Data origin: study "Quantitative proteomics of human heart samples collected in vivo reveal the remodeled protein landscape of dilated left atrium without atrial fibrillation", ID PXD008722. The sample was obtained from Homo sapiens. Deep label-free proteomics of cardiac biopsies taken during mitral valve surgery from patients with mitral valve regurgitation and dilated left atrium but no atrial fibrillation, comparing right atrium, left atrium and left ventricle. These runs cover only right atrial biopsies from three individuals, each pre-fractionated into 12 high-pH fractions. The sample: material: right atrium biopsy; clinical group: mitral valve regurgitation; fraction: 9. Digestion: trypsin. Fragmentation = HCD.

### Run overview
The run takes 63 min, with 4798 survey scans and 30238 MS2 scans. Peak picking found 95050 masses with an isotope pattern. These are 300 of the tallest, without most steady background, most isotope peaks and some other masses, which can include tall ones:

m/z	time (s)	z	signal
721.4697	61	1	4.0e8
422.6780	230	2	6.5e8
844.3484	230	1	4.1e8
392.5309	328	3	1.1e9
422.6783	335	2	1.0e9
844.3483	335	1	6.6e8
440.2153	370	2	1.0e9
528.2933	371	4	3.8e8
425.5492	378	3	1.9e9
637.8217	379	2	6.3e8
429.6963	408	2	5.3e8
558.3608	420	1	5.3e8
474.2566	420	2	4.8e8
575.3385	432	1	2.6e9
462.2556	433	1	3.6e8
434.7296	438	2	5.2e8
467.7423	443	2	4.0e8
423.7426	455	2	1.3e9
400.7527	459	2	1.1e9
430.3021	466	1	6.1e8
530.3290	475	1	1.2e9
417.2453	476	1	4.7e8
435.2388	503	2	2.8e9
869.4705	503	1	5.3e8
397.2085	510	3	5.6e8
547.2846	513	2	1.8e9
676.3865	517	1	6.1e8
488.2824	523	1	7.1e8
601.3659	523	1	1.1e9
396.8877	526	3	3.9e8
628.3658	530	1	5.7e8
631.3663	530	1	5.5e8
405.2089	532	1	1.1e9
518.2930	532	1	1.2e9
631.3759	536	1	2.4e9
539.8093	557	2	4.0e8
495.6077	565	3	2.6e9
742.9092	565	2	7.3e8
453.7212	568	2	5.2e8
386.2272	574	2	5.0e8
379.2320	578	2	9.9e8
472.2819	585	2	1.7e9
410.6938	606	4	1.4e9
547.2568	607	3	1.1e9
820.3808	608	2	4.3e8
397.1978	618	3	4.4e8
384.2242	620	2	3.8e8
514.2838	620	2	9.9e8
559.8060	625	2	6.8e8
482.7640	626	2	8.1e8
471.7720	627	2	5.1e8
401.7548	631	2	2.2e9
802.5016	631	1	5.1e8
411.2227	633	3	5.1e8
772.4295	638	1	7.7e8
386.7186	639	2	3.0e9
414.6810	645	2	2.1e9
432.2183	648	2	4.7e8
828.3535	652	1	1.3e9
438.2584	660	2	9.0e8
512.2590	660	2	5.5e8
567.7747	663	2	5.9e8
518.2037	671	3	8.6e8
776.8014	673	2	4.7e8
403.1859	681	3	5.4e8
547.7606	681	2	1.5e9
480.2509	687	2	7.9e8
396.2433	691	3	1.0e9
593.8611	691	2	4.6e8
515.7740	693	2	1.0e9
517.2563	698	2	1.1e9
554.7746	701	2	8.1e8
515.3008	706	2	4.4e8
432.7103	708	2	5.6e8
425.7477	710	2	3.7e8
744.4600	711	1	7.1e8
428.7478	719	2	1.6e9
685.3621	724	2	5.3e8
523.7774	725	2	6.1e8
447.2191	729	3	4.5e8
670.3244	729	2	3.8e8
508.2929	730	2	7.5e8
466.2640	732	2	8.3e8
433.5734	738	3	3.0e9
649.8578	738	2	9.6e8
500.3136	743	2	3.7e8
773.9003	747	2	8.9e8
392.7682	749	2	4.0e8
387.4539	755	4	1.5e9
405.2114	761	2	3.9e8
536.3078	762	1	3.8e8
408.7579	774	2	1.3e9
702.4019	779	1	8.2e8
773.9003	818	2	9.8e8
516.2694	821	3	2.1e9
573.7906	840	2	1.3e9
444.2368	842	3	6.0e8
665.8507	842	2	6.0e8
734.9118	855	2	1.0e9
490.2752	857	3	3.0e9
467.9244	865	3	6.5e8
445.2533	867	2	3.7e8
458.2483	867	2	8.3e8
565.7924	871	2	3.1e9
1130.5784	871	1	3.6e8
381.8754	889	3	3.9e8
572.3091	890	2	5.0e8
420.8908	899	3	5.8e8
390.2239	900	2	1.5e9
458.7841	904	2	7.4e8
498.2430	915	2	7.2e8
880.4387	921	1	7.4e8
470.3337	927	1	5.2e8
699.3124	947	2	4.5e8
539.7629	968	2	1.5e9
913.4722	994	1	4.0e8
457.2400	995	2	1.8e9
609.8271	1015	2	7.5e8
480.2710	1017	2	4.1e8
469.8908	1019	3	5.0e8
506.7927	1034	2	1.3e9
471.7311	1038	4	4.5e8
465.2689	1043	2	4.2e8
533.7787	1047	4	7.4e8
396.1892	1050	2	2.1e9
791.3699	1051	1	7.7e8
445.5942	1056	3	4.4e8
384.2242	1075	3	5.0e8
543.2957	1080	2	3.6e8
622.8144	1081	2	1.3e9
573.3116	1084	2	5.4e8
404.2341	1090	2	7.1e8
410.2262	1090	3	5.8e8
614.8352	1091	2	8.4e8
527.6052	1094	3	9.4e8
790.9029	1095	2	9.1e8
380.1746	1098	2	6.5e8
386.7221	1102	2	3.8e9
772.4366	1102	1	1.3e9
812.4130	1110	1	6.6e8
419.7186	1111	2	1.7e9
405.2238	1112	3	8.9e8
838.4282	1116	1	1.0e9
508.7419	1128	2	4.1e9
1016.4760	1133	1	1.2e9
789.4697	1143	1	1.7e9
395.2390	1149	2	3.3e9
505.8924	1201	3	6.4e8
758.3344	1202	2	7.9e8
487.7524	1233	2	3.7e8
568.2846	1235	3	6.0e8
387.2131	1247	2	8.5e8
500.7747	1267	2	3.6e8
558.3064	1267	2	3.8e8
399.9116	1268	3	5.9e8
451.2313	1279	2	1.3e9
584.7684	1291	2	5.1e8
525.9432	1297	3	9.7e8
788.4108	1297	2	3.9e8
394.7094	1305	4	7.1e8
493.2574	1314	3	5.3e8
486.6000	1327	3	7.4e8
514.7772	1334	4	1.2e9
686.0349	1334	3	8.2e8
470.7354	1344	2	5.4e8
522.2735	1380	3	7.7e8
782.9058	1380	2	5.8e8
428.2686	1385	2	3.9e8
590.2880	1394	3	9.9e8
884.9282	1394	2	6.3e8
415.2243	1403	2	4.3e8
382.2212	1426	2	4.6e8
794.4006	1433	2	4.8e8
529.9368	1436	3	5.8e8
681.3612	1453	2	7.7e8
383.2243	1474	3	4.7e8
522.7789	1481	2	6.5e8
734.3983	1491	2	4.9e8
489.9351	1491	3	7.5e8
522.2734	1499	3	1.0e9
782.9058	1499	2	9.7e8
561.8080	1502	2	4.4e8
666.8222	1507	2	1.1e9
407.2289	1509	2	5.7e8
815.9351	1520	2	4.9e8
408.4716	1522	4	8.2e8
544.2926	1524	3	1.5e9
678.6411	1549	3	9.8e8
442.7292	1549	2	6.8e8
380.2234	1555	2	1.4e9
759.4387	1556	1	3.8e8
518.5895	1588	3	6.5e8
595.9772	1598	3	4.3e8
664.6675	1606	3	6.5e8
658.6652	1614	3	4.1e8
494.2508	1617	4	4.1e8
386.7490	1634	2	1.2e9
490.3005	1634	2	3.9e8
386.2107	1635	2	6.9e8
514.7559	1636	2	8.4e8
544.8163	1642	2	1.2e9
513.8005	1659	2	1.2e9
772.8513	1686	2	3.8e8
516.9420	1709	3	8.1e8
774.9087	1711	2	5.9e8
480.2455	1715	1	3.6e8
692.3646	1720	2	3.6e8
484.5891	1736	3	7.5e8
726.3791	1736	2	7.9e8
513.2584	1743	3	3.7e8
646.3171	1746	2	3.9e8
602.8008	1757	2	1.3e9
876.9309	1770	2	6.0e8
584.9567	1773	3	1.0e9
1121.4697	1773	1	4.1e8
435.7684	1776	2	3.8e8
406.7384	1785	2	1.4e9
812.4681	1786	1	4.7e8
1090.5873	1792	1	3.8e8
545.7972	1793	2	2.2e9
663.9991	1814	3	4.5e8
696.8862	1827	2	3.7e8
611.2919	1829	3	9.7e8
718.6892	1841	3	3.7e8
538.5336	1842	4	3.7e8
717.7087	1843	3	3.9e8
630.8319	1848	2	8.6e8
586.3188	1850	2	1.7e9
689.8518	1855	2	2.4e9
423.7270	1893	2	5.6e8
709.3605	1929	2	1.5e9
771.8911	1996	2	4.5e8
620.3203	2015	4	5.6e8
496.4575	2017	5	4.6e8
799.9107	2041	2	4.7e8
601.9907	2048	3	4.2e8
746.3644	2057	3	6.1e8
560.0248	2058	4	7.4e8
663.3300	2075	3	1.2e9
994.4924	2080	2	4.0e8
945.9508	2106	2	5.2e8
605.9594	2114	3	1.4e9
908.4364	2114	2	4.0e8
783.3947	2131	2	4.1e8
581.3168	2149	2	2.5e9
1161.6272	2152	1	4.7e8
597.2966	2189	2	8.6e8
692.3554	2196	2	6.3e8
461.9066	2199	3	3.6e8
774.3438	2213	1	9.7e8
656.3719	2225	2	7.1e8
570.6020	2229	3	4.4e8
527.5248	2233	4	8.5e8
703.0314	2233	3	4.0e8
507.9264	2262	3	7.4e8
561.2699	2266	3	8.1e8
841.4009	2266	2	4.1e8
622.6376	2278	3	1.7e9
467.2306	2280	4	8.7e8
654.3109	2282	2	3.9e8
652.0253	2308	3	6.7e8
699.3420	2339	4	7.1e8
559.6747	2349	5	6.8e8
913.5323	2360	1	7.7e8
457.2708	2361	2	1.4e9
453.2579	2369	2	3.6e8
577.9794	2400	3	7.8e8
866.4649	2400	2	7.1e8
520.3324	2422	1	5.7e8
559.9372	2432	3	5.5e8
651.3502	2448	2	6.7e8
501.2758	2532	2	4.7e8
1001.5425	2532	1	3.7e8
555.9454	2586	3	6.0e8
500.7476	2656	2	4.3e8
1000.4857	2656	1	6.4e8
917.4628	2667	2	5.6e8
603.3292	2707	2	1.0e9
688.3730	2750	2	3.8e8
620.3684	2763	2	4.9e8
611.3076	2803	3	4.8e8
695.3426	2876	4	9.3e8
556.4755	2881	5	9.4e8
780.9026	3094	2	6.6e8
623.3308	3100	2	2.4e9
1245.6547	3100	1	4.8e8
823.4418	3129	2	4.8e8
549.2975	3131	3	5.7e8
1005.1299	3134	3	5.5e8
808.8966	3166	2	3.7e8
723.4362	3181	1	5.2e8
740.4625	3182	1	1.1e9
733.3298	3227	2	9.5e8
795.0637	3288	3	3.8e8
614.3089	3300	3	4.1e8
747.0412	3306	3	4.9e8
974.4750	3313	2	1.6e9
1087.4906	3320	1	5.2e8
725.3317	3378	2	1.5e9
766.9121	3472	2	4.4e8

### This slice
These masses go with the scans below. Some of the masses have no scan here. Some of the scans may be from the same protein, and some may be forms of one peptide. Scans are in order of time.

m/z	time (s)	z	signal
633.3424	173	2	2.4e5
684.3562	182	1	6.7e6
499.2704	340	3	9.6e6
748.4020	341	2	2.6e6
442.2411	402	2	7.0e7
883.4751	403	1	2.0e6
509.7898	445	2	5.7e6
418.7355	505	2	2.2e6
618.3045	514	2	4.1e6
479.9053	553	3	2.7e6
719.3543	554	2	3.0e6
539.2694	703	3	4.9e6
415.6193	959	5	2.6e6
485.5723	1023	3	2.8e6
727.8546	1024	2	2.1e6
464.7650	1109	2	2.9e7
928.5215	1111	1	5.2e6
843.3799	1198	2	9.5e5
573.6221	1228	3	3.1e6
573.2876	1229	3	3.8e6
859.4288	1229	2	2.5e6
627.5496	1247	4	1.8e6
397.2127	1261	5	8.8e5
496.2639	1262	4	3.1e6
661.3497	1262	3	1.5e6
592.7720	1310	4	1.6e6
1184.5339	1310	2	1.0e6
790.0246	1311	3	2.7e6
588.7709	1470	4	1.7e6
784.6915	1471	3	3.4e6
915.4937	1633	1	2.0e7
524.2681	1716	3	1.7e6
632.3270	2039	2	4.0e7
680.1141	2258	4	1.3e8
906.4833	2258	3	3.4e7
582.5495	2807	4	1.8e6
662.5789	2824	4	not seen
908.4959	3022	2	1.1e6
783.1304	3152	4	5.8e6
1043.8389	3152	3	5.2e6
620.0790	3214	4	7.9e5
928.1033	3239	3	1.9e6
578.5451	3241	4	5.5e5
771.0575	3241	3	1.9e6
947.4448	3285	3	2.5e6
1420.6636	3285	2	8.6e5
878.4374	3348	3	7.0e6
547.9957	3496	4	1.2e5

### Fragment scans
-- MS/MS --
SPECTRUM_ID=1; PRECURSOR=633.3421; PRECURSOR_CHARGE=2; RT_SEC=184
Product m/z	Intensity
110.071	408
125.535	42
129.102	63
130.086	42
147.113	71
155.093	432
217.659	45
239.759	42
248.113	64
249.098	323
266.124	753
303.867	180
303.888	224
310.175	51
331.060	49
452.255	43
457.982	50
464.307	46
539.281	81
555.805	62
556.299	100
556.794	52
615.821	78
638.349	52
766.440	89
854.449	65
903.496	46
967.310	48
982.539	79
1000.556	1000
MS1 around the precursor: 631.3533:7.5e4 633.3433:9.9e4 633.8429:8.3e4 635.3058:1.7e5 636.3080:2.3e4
Fragment annotation:
mz,ion
147.113,y1 +K
310.175,y2 +Y
539.281,y4 +TQ
638.349,y5 +V
766.440,y6 +K
903.496,y7 +H
452.255,y7++
1000.556,y8 +P
266.124,b2 +HQ
129.102,y1-H2O
130.086,y1-NH3
982.539,y8-H2O
555.805,y9-H2O++
556.299,y9-NH3++
248.113,b2-H2O
249.098,b2-NH3
110.071,imm H
ID: HQPHKVTQYK - 99%

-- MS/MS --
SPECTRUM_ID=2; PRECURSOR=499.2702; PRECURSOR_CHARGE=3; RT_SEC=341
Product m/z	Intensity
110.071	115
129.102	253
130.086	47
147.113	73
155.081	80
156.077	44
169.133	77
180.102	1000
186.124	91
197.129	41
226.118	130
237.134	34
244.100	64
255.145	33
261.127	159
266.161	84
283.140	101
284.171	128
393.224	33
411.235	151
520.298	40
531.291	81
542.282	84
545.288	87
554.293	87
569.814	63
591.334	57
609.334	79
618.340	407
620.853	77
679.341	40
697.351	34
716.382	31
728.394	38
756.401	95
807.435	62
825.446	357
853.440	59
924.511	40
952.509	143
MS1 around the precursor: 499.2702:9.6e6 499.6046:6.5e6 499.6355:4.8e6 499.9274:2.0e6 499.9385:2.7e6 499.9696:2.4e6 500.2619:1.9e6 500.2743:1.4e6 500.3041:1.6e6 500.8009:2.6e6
Fragment annotation:
mz,ion
147.113,y1 +K
284.171,y2 +H
520.298,y4 +HV
591.334,y5 +A
728.394,y6 +H
825.446,y7 +P
569.814,y11++
618.340,y12++ +P
261.127,b2 +IM(+15.99)
129.102,y1-H2O
130.086,y1-NH3
266.161,y2-H2O
197.129,b2-CH4SO
226.118,internal PGA
283.140,internal PGAG
411.235,internal PGAGK
542.282,internal PHAHV
679.341,internal PHAHVH
110.071,imm H
ID: IM(+15.99)PGAGKPHAHVHK - 99%

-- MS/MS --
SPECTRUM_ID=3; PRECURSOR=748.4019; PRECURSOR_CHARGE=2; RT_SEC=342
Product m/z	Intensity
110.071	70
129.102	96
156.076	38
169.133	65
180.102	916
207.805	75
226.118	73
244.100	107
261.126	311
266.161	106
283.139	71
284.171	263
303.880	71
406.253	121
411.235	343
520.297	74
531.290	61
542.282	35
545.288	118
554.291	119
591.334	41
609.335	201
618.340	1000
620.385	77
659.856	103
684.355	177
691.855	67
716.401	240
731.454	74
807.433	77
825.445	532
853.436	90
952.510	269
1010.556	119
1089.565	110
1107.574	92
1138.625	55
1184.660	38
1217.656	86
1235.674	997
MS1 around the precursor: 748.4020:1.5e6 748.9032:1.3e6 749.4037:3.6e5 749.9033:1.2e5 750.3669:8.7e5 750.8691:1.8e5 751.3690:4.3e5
Same neutral mass as scan 2, at another charge and at about the same time. The peaks in common include scan 2's b2, y2, y4, y5, y7 and y12++.
Fragment annotation:
mz,ion
284.171,y2 +HK
520.297,y4 +HV
591.334,y5 +A
825.445,y7 +PH
1010.556,y9 +GK
1138.625,y11 +GA
1235.674,y12 +P
618.340,y12++
691.855,y13++ +M(+15.99)
261.126,b2 +IM(+15.99)
129.102,y1-H2O
266.161,y2-H2O
659.856,y13-CH4SO++
716.401,p-CH4SO++
226.118,internal PGA
283.139,internal PGAG
411.235,internal PGAGK
542.282,internal PHAHV
110.071,imm H
ID: IM(+15.99)PGAGKPHAHVHK - 99%

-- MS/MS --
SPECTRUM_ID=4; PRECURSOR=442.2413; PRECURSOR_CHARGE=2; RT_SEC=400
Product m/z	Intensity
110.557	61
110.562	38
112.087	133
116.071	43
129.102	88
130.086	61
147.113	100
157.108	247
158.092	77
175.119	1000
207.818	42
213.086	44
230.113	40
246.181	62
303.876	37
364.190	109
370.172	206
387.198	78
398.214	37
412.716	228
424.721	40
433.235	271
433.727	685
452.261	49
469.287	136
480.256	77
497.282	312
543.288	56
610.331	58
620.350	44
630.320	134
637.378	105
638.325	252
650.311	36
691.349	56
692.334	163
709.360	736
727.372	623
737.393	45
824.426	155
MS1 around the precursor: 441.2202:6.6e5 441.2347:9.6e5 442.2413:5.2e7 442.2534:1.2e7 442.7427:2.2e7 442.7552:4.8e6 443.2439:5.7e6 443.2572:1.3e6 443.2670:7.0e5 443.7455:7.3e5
Fragment annotation:
mz,ion
175.119,y1 +R
387.198,y3 +PD
543.288,y5 +GV
630.320,y6 +S
727.372,y7 +P
364.190,y7++
398.214,b4
497.282,b5 +V
709.360,b7 +PD
157.108,y1-H2O
158.092,y1-NH3
370.172,y3-NH3
480.256,b5-NH3
691.349,b7-H2O
692.334,b7-NH3
469.287,a5
433.235,p-H2O++
433.727,p-NH3++
213.086,internal PD
112.087,imm R-NH3
ID: RPSGVPDR - 99%

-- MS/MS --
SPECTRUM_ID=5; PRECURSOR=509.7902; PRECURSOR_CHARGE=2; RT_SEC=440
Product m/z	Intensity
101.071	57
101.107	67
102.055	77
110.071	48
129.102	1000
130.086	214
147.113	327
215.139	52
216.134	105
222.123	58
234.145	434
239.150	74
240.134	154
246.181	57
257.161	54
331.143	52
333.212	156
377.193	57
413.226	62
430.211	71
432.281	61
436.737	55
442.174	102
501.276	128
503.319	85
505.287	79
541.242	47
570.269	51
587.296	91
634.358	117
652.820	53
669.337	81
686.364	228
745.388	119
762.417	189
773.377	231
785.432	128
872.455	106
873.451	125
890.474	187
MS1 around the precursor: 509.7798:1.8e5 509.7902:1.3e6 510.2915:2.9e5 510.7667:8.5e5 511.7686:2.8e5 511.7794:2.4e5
Fragment annotation:
mz,ion
147.113,y1 +K
234.145,y2 +S
333.212,y3 +V
432.281,y4 +V
503.319,y5 +A
634.358,y6 +M
762.417,y7 +Q
890.474,y8 +Q
257.161,b2 +KQ
587.296,b5 +QMA
686.364,b6 +V
785.432,b7 +V
436.737,b8++ +S
129.102,y1-H2O
130.086,y1-NH3
216.134,y2-H2O
745.388,y7-NH3
873.451,y8-NH3
239.150,b2-H2O
240.134,b2-NH3
570.269,b5-NH3
669.337,b6-NH3
101.107,a1
501.276,p-NH3++
331.143,internal QMA
430.211,internal QMAV
101.071,imm Q
ID: KQQMAVVSK - 99%

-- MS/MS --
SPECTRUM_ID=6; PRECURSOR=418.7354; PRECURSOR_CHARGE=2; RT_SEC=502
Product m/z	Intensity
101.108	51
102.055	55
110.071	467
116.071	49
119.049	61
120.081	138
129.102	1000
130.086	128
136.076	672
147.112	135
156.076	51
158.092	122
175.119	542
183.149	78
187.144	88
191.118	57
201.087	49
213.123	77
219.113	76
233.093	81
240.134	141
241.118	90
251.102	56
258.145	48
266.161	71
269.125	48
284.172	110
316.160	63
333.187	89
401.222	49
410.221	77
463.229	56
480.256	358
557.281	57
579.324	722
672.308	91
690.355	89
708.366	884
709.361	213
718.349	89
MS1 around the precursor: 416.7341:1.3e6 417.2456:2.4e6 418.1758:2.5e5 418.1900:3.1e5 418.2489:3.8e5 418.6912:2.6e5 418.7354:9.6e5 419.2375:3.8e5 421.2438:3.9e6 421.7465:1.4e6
Fragment annotation:
mz,ion
175.119,y1 +R
333.187,y3 +SA
480.256,y4 +F
579.324,y5 +V
708.366,y6 +E
258.145,b2 +KE
158.092,y1-NH3
316.160,y3-NH3
463.229,y4-NH3
690.355,y6-H2O
240.134,b2-H2O
241.118,b2-NH3
101.108,a1
410.221,p-NH3++
102.055,imm E
120.081,imm F
ID: KEVFSAR - 99%

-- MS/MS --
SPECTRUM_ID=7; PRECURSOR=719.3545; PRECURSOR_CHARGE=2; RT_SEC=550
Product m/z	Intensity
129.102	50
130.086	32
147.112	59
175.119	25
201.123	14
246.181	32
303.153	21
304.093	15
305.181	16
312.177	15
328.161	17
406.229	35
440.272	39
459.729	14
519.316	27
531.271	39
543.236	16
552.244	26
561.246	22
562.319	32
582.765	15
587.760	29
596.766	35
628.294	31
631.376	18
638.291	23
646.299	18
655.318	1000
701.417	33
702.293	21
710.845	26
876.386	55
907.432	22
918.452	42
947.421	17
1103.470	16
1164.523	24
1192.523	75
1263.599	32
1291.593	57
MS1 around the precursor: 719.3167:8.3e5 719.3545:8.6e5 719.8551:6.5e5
Fragment annotation: none
ID: unknown

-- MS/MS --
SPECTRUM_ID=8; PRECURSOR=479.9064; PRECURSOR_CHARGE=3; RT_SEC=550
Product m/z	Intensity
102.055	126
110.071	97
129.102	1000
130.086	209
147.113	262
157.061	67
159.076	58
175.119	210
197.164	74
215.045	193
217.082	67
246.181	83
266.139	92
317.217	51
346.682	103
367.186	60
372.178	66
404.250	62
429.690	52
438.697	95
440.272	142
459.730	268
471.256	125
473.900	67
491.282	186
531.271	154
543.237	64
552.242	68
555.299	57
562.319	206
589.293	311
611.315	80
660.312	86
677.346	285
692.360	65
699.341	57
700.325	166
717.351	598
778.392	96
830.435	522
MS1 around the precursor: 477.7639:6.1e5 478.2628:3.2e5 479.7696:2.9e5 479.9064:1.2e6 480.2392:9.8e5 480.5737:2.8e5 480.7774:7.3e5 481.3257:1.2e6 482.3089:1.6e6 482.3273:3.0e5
Fragment annotation:
mz,ion
147.113,y1 +K
246.181,y2 +V
317.217,y3 +A
404.250,y4 +S
491.282,y5 +S
562.319,y6 +A
677.346,y7 +D
778.392,y8 +T
531.271,b4
266.139,b4++
660.312,b5 +E
438.697,b7++ +TD
129.102,y1-H2O
130.086,y1-NH3
372.178,b6-H2O++
429.690,b7-H2O++
552.242,b10-H2O++
473.900,p-H2O+++
102.055,imm E
ID: RKMDETDASSAVK - 99%

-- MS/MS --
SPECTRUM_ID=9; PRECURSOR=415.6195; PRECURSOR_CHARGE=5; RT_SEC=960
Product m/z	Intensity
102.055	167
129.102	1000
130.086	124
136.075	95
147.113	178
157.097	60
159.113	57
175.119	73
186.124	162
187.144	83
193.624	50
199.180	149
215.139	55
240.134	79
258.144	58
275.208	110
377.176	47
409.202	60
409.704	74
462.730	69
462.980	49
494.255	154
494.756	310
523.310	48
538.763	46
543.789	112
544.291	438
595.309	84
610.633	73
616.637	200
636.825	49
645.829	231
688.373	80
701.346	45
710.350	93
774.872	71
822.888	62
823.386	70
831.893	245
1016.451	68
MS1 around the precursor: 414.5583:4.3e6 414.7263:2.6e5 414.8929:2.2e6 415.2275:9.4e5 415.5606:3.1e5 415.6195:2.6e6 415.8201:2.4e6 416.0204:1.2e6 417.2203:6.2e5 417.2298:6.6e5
Fragment annotation:
mz,ion
147.113,y1 +K
258.144,b3 +IGS
193.624,b4++ +K
494.255,b9++
129.102,y1-H2O
130.086,y1-NH3
240.134,b3-H2O
102.055,imm E
136.075,imm Y
494.756,b9++ isotope
ID: IGSKENTKEGLAELYEYK via the M+2 peak - 60%

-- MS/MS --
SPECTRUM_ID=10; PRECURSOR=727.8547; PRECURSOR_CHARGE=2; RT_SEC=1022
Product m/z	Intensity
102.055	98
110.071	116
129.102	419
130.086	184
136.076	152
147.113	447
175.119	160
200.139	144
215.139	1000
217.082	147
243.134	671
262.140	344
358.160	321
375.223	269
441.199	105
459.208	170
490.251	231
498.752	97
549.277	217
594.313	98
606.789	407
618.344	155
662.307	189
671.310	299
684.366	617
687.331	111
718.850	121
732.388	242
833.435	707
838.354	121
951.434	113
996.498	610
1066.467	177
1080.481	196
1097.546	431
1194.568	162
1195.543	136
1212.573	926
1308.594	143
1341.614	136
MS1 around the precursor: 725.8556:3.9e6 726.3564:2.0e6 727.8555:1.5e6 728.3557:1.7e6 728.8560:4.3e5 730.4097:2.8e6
Fragment annotation:
mz,ion
147.113,y1 +K
262.140,y2 +D
375.223,y3 +L
490.251,y4 +D
618.344,y5 +K
732.388,y6 +N
833.435,y7 +T
996.498,y8 +Y
498.752,y8++
1097.546,y9 +T
549.277,y9++
1212.573,y10 +D
606.789,y10++
1341.614,y11 +E
671.310,y11++
243.134,b2 +LE
358.160,b3 +D
459.208,b4 +T
1080.481,b9
1308.594,b11 +LD
129.102,y1-H2O
130.086,y1-NH3
1194.568,y10-H2O
1195.543,y10-NH3
662.307,y11-H2O++
441.199,b4-H2O
215.139,a2
718.850,p-H2O++
217.082,internal DT
102.055,imm E
136.076,imm Y
ID: LEDTYTNKDLDK - 99%

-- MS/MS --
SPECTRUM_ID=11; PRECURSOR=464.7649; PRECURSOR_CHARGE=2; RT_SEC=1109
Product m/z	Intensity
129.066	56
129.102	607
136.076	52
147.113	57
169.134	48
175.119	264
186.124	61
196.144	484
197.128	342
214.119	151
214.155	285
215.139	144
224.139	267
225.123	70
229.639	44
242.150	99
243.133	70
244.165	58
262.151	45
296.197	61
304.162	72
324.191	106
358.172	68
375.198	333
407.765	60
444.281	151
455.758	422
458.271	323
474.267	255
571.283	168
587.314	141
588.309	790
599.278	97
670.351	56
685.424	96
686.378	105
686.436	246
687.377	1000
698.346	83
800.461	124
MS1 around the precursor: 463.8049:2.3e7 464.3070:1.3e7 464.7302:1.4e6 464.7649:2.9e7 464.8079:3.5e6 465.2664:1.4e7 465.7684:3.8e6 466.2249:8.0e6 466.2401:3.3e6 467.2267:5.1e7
Fragment annotation:
mz,ion
175.119,y1 +R
304.162,y2 +E
375.198,y3 +A
474.267,y4 +V
588.309,y5 +N
687.377,y6 +V
800.461,y7 +L
242.150,b2 +QL
358.172,y3-NH3
571.283,y5-NH3
670.351,y6-NH3
224.139,b2-H2O
225.123,b2-NH3
324.191,b3-NH3
214.155,a2
455.758,p-H2O++
186.124,internal VN-CO
214.119,internal VN
ID: QLVNVAER - 99%

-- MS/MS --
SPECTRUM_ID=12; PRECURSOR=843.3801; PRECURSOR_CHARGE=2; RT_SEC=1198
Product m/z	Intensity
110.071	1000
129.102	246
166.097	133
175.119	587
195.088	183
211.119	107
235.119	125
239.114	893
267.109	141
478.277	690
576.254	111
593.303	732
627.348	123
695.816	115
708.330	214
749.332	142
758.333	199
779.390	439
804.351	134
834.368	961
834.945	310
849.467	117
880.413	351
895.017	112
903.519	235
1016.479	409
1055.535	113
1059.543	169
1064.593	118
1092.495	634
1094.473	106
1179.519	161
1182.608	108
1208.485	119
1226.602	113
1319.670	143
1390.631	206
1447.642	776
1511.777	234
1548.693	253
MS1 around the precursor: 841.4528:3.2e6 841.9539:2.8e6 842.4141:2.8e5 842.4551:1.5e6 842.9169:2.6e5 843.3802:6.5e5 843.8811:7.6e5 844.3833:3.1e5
Fragment annotation:
mz,ion
175.119,y1 +R
478.277,y4 +GFV
593.303,y5 +D
708.330,y6 +N(+0.98)
880.413,y8 +TA
1092.495,y10 +PD
1179.519,y11 +S
1390.631,y13 +PN
695.816,y13++
1447.642,y14 +G
1548.693,y15 +T
239.114,b2 +HT
1208.485,b12
576.254,b6-H2O
211.119,a2
834.368,p-H2O++
110.071,imm H
ID: HTGPNSPDTAN(+0.98)DGFVR - 99%

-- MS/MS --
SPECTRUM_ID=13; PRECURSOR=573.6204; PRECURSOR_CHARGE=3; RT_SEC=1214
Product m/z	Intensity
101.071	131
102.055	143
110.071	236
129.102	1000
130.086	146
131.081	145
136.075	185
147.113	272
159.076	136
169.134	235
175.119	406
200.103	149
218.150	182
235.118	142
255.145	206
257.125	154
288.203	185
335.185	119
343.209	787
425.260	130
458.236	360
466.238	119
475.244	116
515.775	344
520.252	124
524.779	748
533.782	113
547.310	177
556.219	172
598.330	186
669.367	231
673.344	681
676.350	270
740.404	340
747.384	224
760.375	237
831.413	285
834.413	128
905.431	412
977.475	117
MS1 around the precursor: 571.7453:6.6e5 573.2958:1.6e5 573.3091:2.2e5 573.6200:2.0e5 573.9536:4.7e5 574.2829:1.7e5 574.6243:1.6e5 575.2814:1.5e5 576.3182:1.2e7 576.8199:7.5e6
Fragment annotation:
mz,ion
175.119,y1 +R
673.344,y5
760.375,y6 +S
831.413,y7 +A
598.330,b6
669.367,b7 +A
335.185,b7++
740.404,b8 +A
101.071,imm Q
ID: ARSPSVAAM(+15.99)ASPQLC(+57.02)R via the M+1 peak - 90%

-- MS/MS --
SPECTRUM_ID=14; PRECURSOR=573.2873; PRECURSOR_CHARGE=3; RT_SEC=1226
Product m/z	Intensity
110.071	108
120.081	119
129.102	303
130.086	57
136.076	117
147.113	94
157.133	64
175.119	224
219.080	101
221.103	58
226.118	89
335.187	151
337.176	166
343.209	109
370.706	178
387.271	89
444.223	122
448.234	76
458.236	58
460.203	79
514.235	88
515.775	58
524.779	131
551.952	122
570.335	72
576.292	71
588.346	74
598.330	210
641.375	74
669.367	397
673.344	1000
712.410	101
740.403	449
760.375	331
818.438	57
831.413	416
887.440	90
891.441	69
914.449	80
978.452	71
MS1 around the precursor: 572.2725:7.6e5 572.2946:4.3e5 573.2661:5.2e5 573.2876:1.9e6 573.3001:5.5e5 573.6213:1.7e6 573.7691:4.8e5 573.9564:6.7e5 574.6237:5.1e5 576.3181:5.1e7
Fragment annotation:
mz,ion
175.119,y1 +R
448.234,y3 +LC(+57.02)
576.292,y4 +Q
673.344,y5 +P
337.176,y5++
760.375,y6 +S
831.413,y7 +A
978.452,y8 +M(+15.99)
598.330,b6
669.367,b7 +A
335.187,b7++
740.403,b8 +A
370.706,b8++
887.440,b9 +M(+15.99)
444.223,b9++
914.449,y8-CH4SO
570.335,a6
641.375,a7
712.410,a8
551.952,p-CH4SO+++
219.080,internal AM(+15.99)
226.118,internal PQ
ID: ARSPSVAAM(+15.99)ASPQLC(+57.02)R - 99%

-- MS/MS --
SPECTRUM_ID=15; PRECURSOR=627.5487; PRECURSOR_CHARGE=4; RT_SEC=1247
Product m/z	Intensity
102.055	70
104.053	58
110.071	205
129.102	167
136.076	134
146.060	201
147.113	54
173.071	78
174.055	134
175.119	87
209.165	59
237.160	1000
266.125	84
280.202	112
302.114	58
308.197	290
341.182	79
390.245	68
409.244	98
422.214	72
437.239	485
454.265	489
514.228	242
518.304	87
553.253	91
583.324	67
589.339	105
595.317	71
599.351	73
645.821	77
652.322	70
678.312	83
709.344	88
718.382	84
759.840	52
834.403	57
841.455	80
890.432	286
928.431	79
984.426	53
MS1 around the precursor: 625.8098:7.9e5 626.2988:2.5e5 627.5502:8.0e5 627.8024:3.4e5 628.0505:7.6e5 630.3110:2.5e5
Fragment annotation:
mz,ion
175.119,y1 +R
390.245,y3 +SK
518.304,y4 +Q
589.339,y5 +A
718.382,y6 +E
890.432,y8 +GD
834.403,y15++
928.431,y17++ +GM
266.125,b2 +HQ
422.214,b4 +GV
553.253,b5 +M
652.322,b6 +V
709.344,b7 +G
678.312,b13++
759.840,b14++ +Y
102.055,imm E
104.053,imm M
110.071,imm H
136.076,imm Y
ID: HQGVMVGMGQKDSYVGDEAQSKR - 99%

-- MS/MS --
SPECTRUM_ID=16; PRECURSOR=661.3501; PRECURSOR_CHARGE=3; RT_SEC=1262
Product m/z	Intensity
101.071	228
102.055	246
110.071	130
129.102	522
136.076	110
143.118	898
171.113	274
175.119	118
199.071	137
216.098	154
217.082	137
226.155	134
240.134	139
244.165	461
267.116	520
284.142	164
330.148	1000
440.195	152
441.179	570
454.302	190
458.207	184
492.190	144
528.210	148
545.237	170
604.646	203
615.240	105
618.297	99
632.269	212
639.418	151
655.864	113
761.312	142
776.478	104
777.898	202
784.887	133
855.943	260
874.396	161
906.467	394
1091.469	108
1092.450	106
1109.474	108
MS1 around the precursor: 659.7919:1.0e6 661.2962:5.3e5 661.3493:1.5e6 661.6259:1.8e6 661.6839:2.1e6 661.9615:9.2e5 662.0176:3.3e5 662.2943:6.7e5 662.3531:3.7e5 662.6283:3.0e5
Fragment annotation:
mz,ion
244.165,y2 +PK
454.302,y4 +PL
639.418,y6 +GK
776.478,y7 +H
655.864,y11++
777.898,y13++ +ED
855.943,y15++ +GV
906.467,y16++ +T
604.646,y16+++
171.113,b2 +GI
129.102,y1-H2O
226.155,y2-H2O
143.118,a2
102.055,imm E
110.071,imm H
ID: GITGVEDKESW(+3.99)HGKPLPK - 35%

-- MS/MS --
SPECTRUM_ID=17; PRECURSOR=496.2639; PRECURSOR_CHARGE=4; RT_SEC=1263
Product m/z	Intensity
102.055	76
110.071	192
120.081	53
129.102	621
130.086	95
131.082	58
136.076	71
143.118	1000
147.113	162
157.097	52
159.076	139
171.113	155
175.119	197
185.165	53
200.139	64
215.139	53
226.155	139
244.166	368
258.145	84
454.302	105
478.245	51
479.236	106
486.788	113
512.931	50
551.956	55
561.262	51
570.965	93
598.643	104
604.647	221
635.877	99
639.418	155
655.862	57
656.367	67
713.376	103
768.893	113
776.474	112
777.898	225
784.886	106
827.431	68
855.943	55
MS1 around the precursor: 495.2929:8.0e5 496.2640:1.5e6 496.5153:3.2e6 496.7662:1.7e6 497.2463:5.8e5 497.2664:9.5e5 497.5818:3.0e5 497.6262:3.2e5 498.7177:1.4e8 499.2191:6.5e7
Fragment annotation:
mz,ion
147.113,y1 +K
244.166,y2 +P
454.302,y4 +PL
639.418,y6 +GK
776.474,y7 +H
655.862,y11++
713.376,y12++ +D
777.898,y13++ +E
827.431,y14++ +V
551.956,y14+++
855.943,y15++ +G
570.965,y15+++
604.647,y16+++ +T
171.113,b2 +GI
129.102,y1-H2O
130.086,y1-NH3
226.155,y2-H2O
768.893,y13-H2O++
143.118,a2
131.082,internal TG-CO
157.097,internal GV
159.076,internal TG
215.139,internal IT
258.145,internal KE
102.055,imm E
110.071,imm H
656.367,y11++ isotope
ID: GITGVEDKESW(+3.99)HGKPLPK - 85%

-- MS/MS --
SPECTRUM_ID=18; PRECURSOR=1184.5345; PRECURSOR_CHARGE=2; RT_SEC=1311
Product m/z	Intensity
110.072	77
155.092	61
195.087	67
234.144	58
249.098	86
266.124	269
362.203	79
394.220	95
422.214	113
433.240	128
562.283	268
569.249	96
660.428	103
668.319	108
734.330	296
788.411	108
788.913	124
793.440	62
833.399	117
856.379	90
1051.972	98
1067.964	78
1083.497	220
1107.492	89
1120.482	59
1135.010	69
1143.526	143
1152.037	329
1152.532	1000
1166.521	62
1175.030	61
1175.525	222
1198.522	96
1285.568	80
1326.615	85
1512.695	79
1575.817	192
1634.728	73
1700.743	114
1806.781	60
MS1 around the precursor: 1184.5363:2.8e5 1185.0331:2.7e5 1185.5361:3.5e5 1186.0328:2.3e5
Fragment annotation:
mz,ion
234.144,y2 +SK
362.203,y3 +Q
433.240,y4 +A
562.283,y5 +E
734.330,y7 +GD
833.399,y8 +V
1083.497,y10 +SY
1198.522,y11 +D
1326.615,y12 +K
1700.743,y16
1051.972,y20++
266.124,b2 +HQ
422.214,b4 +GV
569.249,b5 +M(+15.99)
668.319,b6 +V
856.379,b8 +GM
1285.568,b12
1634.728,b15 +SYV
1806.781,b17 +GD
1067.964,b20++ +EAQ
1107.492,y21-NH3++
249.098,b2-NH3
1152.532,b11-H2O
394.220,a4
1175.525,p-H2O++
110.072,imm H
ID: HQGVM(+15.99)VGMGQ(+0.98)KDSYVGDEAQSK - 95%

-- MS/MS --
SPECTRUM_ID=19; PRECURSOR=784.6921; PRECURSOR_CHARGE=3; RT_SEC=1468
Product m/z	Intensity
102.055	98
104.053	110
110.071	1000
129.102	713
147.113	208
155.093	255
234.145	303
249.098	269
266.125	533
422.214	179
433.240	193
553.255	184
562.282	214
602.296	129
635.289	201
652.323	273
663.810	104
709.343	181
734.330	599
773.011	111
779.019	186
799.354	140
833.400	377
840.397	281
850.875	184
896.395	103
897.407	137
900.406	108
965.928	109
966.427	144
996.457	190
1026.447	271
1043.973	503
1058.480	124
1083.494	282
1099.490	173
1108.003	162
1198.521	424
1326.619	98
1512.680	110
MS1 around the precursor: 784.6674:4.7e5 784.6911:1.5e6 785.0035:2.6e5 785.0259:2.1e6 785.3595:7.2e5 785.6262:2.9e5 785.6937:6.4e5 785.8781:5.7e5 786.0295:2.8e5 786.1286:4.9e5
Against scan 18, the neutral mass is about 16.00 Da lighter. Shared peaks include scan 18's y2, y4, y5, y7, y8, y10, y11 and y12. Moved by the same mass, divided by the ion's charge: scan 18's b5 to 553.255, b6 to 652.323, y20++ to 1043.973.
Fragment annotation:
mz,ion
147.113,y1 +K
234.145,y2 +S
433.240,y4 +AQ
562.282,y5 +E
734.330,y7 +GD
833.400,y8 +V
996.457,y9 +Y
1083.494,y10 +S
1198.521,y11 +D
1326.619,y12 +K
663.810,y12++
1512.680,y14 +GQ(+0.98)
850.875,y16++ +GM
900.406,y17++ +V
965.928,y18++ +M
1043.973,y20++ +GV
1108.003,y21++ +Q
266.125,b2 +HQ
422.214,b4 +GV
553.255,b5 +M
652.323,b6 +V
709.343,b7 +G
897.407,b9 +MG
1026.447,b10 +Q(+0.98)
635.289,b12++ +KD
129.102,y1-H2O
1099.490,y21-NH3++
249.098,b2-NH3
779.019,p-NH3+++
102.055,imm E
104.053,imm M
110.071,imm H
966.427,y18++ isotope
ID: HQGVMVGMGQ(+0.98)KDSYVGDEAQSK - 99%

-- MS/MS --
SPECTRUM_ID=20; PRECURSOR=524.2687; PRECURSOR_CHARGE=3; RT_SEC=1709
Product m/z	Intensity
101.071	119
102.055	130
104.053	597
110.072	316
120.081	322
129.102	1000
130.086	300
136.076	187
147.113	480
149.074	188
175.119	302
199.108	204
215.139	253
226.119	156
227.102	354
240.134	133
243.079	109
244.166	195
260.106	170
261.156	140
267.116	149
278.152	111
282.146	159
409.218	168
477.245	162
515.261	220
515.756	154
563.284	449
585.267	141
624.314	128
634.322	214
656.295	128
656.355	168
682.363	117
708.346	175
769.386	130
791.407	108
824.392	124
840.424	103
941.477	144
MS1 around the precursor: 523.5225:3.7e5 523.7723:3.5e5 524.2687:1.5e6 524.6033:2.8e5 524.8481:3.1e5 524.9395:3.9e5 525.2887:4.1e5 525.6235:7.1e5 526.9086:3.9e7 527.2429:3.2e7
Fragment annotation: none
ID: no reliable match

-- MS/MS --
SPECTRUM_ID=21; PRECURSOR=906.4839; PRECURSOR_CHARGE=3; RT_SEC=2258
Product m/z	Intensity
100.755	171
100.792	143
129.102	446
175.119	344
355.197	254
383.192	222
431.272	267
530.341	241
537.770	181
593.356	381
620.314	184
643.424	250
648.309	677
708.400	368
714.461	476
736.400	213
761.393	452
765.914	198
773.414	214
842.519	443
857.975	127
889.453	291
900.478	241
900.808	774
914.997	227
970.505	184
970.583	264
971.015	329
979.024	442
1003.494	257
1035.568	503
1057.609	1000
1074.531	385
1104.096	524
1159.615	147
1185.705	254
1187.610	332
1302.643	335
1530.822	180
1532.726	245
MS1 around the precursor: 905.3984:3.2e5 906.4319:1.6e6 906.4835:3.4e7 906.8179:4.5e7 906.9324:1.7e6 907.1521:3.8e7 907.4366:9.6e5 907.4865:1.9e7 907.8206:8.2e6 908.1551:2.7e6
Fragment annotation:
mz,ion
175.119,y1 +R
431.272,y3 +QK
530.341,y4 +V
643.424,y5 +L
714.461,y6 +A
842.519,y7 +Q
970.583,y8 +Q
1057.609,y9 +S
1185.705,y10 +K
593.356,y10++
708.400,y12++ +TE
1530.822,y13 +D
765.914,y13++
857.975,y15++ +AI
914.997,y16++ +N
979.024,y17++ +Q
1035.568,y18++ +I
1104.096,y19++ +H
383.192,b4
648.309,b6 +QH
761.393,b7 +I
889.453,b8 +Q
1003.494,b9 +N
1074.531,b10 +A
537.770,b10++
1187.610,b11 +I
1302.643,b12 +D
1532.726,b14 +TE
970.505,y17-NH3++
1159.615,y20-NH3++
355.197,a4
620.314,a6
900.478,p-H2O+++
900.808,p-NH3+++
971.015,y17-NH3++ isotope
ID: (-17.03)-QASIQHIQNAIDTEKSQQALVQKR - 99%

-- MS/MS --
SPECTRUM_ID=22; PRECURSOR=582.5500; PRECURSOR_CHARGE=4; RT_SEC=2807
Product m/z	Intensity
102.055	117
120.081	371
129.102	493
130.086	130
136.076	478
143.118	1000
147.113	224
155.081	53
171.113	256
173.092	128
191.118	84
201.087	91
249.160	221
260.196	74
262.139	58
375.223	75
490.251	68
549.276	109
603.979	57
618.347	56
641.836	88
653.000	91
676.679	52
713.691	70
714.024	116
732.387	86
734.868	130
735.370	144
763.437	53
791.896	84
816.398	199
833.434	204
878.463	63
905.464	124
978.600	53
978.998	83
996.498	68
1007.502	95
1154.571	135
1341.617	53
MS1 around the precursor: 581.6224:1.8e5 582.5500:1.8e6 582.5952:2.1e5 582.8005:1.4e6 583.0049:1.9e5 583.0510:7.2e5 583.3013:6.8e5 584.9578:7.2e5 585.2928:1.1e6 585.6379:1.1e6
Against scan 10, this peptide measures about 872.48 Da heavier. Recurring here: that scan's y3, y4, y5, y6, y7, y8, y9++ and y11.
Fragment annotation:
mz,ion
147.113,y1 +K
262.139,y2 +D
375.223,y3 +L
490.251,y4 +D
618.347,y5 +K
732.387,y6 +N
833.434,y7 +T
996.498,y8 +Y
549.276,y9++ +T
1341.617,y11 +ED
791.896,y13++ +KL
905.464,y16++ +GGL
603.979,y16+++
978.998,y17++ +F
653.000,y17+++
676.679,y18+++ +A
171.113,b2 +GL
129.102,y1-H2O
130.086,y1-NH3
143.118,a2
173.092,internal EA-CO
201.087,internal EA
102.055,imm E
120.081,imm F
136.076,imm Y
ID: GLEAFGGLKLEDTYTNKDLDK - 99%

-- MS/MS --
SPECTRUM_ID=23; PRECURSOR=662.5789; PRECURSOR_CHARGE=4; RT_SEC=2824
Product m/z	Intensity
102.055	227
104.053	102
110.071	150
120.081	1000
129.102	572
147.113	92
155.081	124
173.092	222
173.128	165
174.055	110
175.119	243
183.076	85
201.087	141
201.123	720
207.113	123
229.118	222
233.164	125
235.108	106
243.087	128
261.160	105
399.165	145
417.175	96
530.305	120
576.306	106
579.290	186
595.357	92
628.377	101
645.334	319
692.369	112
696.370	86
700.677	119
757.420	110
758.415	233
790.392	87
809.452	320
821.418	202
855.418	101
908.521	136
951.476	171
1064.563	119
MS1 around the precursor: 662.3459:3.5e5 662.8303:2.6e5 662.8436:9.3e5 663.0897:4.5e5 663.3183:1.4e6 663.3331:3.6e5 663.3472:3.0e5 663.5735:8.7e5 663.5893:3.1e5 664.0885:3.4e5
Fragment annotation:
mz,ion
175.119,y1 +R
579.290,y5
692.369,y6 +L
821.418,y7 +E
576.306,y10++ +TTK
855.418,y16++
700.677,y19+++ +FDK
201.087,b2 +EA
628.377,y6-CH4SO
757.420,y7-CH4SO
183.076,b2-H2O
417.175,b4-H2O
102.055,a1
173.092,a2
104.053,imm M
120.081,imm F
ID: EAFSLFDKDGDGTITTKELGTVM(+15.99)R - 90%

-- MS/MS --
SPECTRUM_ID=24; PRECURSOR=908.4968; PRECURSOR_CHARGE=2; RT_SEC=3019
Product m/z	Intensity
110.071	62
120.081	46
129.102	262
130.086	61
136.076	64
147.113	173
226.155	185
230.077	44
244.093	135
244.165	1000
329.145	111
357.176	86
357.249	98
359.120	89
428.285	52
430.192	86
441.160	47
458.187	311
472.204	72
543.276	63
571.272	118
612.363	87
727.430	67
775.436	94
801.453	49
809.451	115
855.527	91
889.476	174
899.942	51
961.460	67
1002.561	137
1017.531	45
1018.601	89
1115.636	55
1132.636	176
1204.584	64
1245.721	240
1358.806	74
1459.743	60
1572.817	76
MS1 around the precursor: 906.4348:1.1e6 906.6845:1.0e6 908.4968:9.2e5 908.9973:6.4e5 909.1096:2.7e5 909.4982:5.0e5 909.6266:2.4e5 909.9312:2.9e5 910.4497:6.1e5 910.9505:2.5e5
Fragment annotation:
mz,ion
147.113,y1 +K
244.165,y2 +P
357.249,y3 +L
428.285,y4 +A
727.430,y7 +DLA
855.527,y8 +K
1018.601,y9 +Y
1132.636,y10 +N
1245.721,y11 +L
1358.806,y12 +I
801.453,y14++ +NE
329.145,b3 +VDN
458.187,b4 +E
571.272,b5 +I
961.460,b8 +LNY
1204.584,b10 +KD
1459.743,b13 +LAA
1572.817,b14 +L
129.102,y1-H2O
130.086,y1-NH3
226.155,y2-H2O
441.160,b4-NH3
430.192,a4
543.276,a5
230.077,internal DN
244.093,internal NE
357.176,internal NEI
359.120,internal DNE
472.204,internal DNEI
136.076,imm Y
ID: VDNEILNYKDLAALPK - 99%

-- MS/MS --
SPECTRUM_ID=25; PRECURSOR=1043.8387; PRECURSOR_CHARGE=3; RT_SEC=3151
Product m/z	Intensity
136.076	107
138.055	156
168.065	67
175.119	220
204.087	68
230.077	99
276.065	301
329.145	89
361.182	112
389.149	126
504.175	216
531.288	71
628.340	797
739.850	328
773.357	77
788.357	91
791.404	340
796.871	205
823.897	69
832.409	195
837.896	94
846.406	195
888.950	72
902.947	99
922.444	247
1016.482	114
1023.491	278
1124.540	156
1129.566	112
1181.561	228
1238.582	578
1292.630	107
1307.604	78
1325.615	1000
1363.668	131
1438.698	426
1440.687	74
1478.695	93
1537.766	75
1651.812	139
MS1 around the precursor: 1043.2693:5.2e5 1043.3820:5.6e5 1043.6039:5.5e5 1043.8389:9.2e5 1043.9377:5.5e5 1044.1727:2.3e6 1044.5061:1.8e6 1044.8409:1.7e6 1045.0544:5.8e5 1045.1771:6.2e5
Fragment annotation:
mz,ion
175.119,y1 +R
361.182,y3 +AD
531.288,y5 +GI
628.340,y6 +P
791.404,y7 +Y
922.444,y8 +M
1023.491,y9 +T
1124.540,y10 +T
1181.561,y11 +G
1238.582,y12 +G
1325.615,y13 +S
1438.698,y14 +L
1537.766,y15 +V
1651.812,y16 +N
276.065,b2 +C(+57.02)D
389.149,b3 +I
504.175,b4 +D
773.357,b6 +IR
1016.482,b8 +KD
1129.566,b9 +L
1292.630,b10 +Y
1363.668,b11 +A
1478.695,b12 +N(+0.98)
739.850,b12++
796.871,b13++ +N
846.406,b14++ +V
902.947,b15++ +L
1307.604,y13-H2O
788.357,b13-NH3++
837.896,b14-NH3++
230.077,internal N(+0.98)N
329.145,internal N(+0.98)NV
136.076,imm Y
ID: C(+57.02)DIDIRKDLYAN(+0.98)NVLSGGTTMYPGIADR - 99%

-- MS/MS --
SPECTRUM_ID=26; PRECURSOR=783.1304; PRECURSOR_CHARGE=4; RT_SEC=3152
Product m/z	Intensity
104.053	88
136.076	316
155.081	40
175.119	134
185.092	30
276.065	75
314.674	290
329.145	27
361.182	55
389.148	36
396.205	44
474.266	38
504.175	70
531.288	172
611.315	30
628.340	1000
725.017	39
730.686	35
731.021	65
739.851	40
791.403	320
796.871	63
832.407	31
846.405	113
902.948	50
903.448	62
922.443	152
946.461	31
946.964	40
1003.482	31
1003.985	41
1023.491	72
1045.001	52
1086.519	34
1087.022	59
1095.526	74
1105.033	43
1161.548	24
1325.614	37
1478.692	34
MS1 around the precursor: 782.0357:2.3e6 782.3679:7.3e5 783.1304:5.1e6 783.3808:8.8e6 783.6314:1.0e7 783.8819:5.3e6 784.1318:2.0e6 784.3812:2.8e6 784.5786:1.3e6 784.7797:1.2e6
Same neutral mass as scan 25, at another charge and at about the same time. Shared peaks include scan 25's y1, y3, y5, y6, y7, y8, y9 and y13.
Fragment annotation:
mz,ion
175.119,y1 +R
361.182,y3 +AD
474.266,y4 +I
531.288,y5 +G
628.340,y6 +P
314.674,y6++
791.403,y7 +Y
396.205,y7++
922.443,y8 +M
1023.491,y9 +T
1325.614,y13
276.065,b2 +C(+57.02)D
389.148,b3 +I
504.175,b4 +D
1478.692,b12
739.851,b12++
796.871,b13++ +N
846.405,b14++ +V
902.948,b15++ +L
946.461,b16++ +S
1003.482,b18++ +GG
611.315,y6-NH3
1045.001,b19-H2O++
1095.526,b20-H2O++
1161.548,b21-NH3++
155.081,internal PG
329.145,internal N(+0.98)NV
104.053,imm M
136.076,imm Y
903.448,b15++ isotope
946.964,b16++ isotope
1003.985,b18++ isotope
ID: C(+57.02)DIDIRKDLYAN(+0.98)NVLSGGTTMYPGIADR - 90%

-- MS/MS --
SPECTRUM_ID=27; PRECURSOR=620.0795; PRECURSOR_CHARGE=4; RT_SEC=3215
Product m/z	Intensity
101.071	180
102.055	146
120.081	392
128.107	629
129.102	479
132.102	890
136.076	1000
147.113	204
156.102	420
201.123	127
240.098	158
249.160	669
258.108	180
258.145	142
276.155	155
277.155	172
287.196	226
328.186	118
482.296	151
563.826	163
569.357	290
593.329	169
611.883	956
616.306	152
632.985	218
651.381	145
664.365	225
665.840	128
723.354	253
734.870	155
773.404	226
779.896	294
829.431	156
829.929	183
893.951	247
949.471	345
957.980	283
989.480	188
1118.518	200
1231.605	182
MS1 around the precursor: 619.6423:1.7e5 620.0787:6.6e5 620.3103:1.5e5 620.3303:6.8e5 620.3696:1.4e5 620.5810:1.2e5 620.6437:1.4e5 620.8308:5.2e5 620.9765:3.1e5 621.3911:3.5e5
Fragment annotation: none
ID: not identified

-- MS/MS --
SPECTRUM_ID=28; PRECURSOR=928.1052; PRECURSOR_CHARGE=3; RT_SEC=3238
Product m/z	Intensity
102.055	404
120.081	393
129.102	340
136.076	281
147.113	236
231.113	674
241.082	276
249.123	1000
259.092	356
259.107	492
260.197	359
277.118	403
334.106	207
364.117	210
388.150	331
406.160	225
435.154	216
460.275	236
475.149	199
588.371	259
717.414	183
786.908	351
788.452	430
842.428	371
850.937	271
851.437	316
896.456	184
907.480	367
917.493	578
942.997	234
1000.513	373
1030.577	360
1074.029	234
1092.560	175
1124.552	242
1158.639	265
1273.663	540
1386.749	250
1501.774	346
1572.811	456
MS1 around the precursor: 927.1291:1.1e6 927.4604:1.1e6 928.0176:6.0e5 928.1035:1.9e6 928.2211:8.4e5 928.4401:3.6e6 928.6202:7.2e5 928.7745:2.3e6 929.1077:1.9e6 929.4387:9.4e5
Fragment annotation:
mz,ion
147.113,y1 +K
260.197,y2 +L
460.275,y4 +AE
588.371,y5 +K
717.414,y6 +E
788.452,y7 +A
917.493,y8 +E
1030.577,y9 +L
1158.639,y10 +Q
1273.663,y11 +D
1386.749,y12 +I
1501.774,y13 +D
1572.811,y14 +A
786.908,y14++
850.937,y15++ +Q
907.480,y16++ +L
942.997,y17++ +A
1000.513,y18++ +D
1074.029,y19++ +M(+15.99)
1124.552,y20++ +T
277.118,b2 +EF
406.160,b3 +E
129.102,y1-H2O
842.428,y15-NH3++
1092.560,y20-CH4SO++
259.107,b2-H2O
388.150,b3-H2O
102.055,a1
249.123,a2
241.082,internal EE-H2O
259.092,internal EE
334.106,internal M(+15.99)DA
364.117,internal TM(+15.99)D
435.154,internal TM(+15.99)DA
120.081,imm F
851.437,y15++ isotope
ID: EFEETM(+15.99)DALQADIDQLEAEKAELK - 99%

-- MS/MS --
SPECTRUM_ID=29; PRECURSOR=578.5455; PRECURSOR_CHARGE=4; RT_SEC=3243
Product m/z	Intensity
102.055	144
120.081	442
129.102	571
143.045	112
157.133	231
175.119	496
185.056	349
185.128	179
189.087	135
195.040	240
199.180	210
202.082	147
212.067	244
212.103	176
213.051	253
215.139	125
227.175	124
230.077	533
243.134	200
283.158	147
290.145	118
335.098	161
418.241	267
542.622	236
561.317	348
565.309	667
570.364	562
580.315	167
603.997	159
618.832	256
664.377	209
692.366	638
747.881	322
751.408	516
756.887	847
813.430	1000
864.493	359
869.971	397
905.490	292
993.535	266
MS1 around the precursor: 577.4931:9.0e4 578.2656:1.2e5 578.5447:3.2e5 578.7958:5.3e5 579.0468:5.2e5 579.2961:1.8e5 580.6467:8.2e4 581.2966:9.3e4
Fragment annotation:
mz,ion
175.119,y1 +R
290.145,y2 +D
418.241,y3 +K
565.309,y4 +F
283.158,y4++
664.377,y5 +V
751.408,y6 +S
864.493,y7 +L
993.535,y8 +E
561.317,y9++ +K
618.832,y10++ +D
692.366,y11++ +F
756.887,y12++ +E
813.430,y13++ +L
542.622,y13+++
869.971,y14++ +L
580.315,y14+++
905.490,y15++ +A
603.997,y15+++
230.077,b2 +DN
747.881,y12-H2O++
212.067,b2-H2O
213.051,b2-NH3
202.082,a2
157.133,internal AL-CO
185.128,internal AL
199.180,internal LL-CO
215.139,internal LE-CO
227.175,internal LL
243.134,internal LE
102.055,imm E
120.081,imm F
ID: DNNGTALLEFDKELSVFKDR - 99%

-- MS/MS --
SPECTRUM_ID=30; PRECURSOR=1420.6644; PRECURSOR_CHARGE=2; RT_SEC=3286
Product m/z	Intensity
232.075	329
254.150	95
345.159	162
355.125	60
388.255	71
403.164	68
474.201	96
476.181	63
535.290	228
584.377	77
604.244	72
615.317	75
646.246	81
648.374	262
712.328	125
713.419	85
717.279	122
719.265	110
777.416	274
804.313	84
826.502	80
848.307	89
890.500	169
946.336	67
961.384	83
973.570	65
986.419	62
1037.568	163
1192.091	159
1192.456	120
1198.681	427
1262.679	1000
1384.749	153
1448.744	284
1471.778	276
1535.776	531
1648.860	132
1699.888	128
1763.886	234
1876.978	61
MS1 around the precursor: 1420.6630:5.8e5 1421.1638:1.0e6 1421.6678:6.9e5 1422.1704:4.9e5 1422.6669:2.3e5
Fragment annotation:
mz,ion
388.255,y3 +QLK
535.290,y4 +M(+15.99)
648.374,y5 +L
777.416,y6 +E
890.500,y7 +L
1037.568,y8 +F
1262.679,y10 +PQ
1448.744,y12 +GE
1535.776,y13 +S
1648.860,y14 +I
1763.886,y15 +D
1876.978,y16 +I
232.075,b2 +AC(+57.02)
345.159,b3 +I
474.201,b4 +E
646.246,b6 +N(+0.98)G
717.279,b7 +A
804.313,b8 +S
1192.456,b11 +C(+57.02)ID
584.377,y5-CH4SO
713.419,y6-CH4SO
826.502,y7-CH4SO
973.570,y8-CH4SO
1198.681,y10-CH4SO
1384.749,y12-CH4SO
1471.778,y13-CH4SO
1699.888,y15-CH4SO
946.336,b9-H2O
403.164,internal C(+57.02)IE
476.181,internal SC(+57.02)ID
615.317,internal PQFLE
ID: AC(+57.02)IEN(+0.98)GASC(+57.02)IDISGEPQFLELM(+15.99)QLK - 95%

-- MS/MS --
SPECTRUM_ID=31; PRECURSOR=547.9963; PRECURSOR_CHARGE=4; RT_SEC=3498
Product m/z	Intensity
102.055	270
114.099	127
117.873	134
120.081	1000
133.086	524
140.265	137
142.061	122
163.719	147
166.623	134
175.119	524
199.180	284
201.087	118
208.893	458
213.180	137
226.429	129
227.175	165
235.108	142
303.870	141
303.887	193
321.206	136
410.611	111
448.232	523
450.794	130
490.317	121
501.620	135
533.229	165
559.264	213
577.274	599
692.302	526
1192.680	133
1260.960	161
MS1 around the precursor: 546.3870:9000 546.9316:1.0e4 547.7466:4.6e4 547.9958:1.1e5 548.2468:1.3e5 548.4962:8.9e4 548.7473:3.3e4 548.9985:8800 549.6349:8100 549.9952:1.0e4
Fragment annotation: none
ID: unidentified

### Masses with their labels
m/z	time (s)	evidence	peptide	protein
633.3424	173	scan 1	HQPHKVTQYK	RPL36A (or a close relative)
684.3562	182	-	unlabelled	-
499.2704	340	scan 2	IM(+15.99)PGAGKPHAHVHK	INPP5A
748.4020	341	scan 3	IM(+15.99)PGAGKPHAHVHK	INPP5A
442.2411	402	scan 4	RPSGVPDR	Immunoglobulin lambda-1 light chain (P0DOX8) (or a close relative)
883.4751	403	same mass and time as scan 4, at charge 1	RPSGVPDR	Immunoglobulin lambda-1 light chain (P0DOX8) (or a close relative)
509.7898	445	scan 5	KQQMAVVSK	AMT
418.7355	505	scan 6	KEVFSAR	COL6A6
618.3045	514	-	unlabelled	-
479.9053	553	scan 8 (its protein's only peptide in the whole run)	RKMDETDASSAVK	TARDBP (rests on one peptide)
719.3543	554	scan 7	unlabelled	-
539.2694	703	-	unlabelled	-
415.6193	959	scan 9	IGSKENTKEGLAELYEYK via the M+2 peak (uncertain)	CKAP5, if the peptide is right
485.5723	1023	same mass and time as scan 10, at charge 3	LEDTYTNKDLDK	HMGCS2
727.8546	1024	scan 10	LEDTYTNKDLDK	HMGCS2
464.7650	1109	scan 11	QLVNVAER	COL6A6
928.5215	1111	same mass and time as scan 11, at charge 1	QLVNVAER	COL6A6
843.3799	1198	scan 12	HTGPNSPDTAN(+0.98)DGFVR	HNRNPH1 (or a close relative)
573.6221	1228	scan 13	ARSPSVAAM(+15.99)ASPQLC(+57.02)R via the M+1 peak	MPST
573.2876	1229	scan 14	ARSPSVAAM(+15.99)ASPQLC(+57.02)R	MPST
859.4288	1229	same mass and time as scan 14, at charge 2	ARSPSVAAM(+15.99)ASPQLC(+57.02)R	MPST
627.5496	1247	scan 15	HQGVMVGMGQKDSYVGDEAQSKR	ACTA2 (or a close relative)
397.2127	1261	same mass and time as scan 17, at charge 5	GITGVEDKESW(+3.99)HGKPLPK	TKT
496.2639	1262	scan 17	GITGVEDKESW(+3.99)HGKPLPK	TKT
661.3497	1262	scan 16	GITGVEDKESW(+3.99)HGKPLPK (only a guess)	TKT, if the peptide is right
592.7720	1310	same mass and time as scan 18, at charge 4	HQGVM(+15.99)VGMGQ(+0.98)KDSYVGDEAQSK	ACTA2 (or a close relative)
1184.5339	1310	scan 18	HQGVM(+15.99)VGMGQ(+0.98)KDSYVGDEAQSK	ACTA2 (or a close relative)
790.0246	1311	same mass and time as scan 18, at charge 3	HQGVM(+15.99)VGMGQ(+0.98)KDSYVGDEAQSK	ACTA2 (or a close relative)
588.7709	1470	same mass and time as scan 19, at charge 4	HQGVMVGMGQ(+0.98)KDSYVGDEAQSK	ACTA2 (or a close relative)
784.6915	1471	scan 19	HQGVMVGMGQ(+0.98)KDSYVGDEAQSK	ACTA2 (or a close relative)
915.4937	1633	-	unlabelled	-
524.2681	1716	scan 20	unlabelled	-
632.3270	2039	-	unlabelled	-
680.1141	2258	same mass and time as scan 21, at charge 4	(-17.03)-QASIQHIQNAIDTEKSQQALVQKR	ATP5PB
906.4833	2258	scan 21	(-17.03)-QASIQHIQNAIDTEKSQQALVQKR	ATP5PB
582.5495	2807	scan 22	GLEAFGGLKLEDTYTNKDLDK	HMGCS2
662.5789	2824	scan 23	EAFSLFDKDGDGTITTKELGTVM(+15.99)R	CALM1
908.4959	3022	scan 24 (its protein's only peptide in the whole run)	VDNEILNYKDLAALPK	ABLIM3 (rests on one peptide)
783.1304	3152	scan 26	C(+57.02)DIDIRKDLYAN(+0.98)NVLSGGTTMYPGIADR	ACTA2 (or a close relative)
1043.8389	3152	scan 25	C(+57.02)DIDIRKDLYAN(+0.98)NVLSGGTTMYPGIADR	ACTA2 (or a close relative)
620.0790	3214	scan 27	unlabelled	-
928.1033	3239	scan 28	EFEETM(+15.99)DALQADIDQLEAEKAELK	DCTN1
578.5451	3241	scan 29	DNNGTALLEFDKELSVFKDR	INPP5A
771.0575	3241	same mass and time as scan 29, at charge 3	DNNGTALLEFDKELSVFKDR	INPP5A
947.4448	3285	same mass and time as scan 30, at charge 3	AC(+57.02)IEN(+0.98)GASC(+57.02)IDISGEPQFLELM(+15.99)QLK	SCCPDH
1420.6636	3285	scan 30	AC(+57.02)IEN(+0.98)GASC(+57.02)IDISGEPQFLELM(+15.99)QLK	SCCPDH
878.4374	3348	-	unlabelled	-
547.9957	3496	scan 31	unlabelled	-

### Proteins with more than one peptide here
- Scans 2, 3 and 29: 2 peptides of Inositol polyphosphate-5-phosphatase A (INPP5A, Q14642). These scans cover residues 296-315 and 394-407 of its 412 residues.
- Scans 6 and 11: 2 peptides of Collagen alpha-6(VI) chain (COL6A6, A6NMZ7). These scans cover residues 317-323 and 1374-1381 of its 2263 residues.
- Scans 10 and 22: 2 peptides of Hydroxymethylglutaryl-CoA synthase, mitochondrial (HMGCS2, P54868). These scans cover residues 334-354 of its 508 residues.
- Scans 15, 18, 19, 25 and 26: 3 peptides of Actin, aortic smooth muscle (ACTA2, P62736). These scans cover residues 42-64 and 287-314 of its 377 residues. Each could also come from a close relative.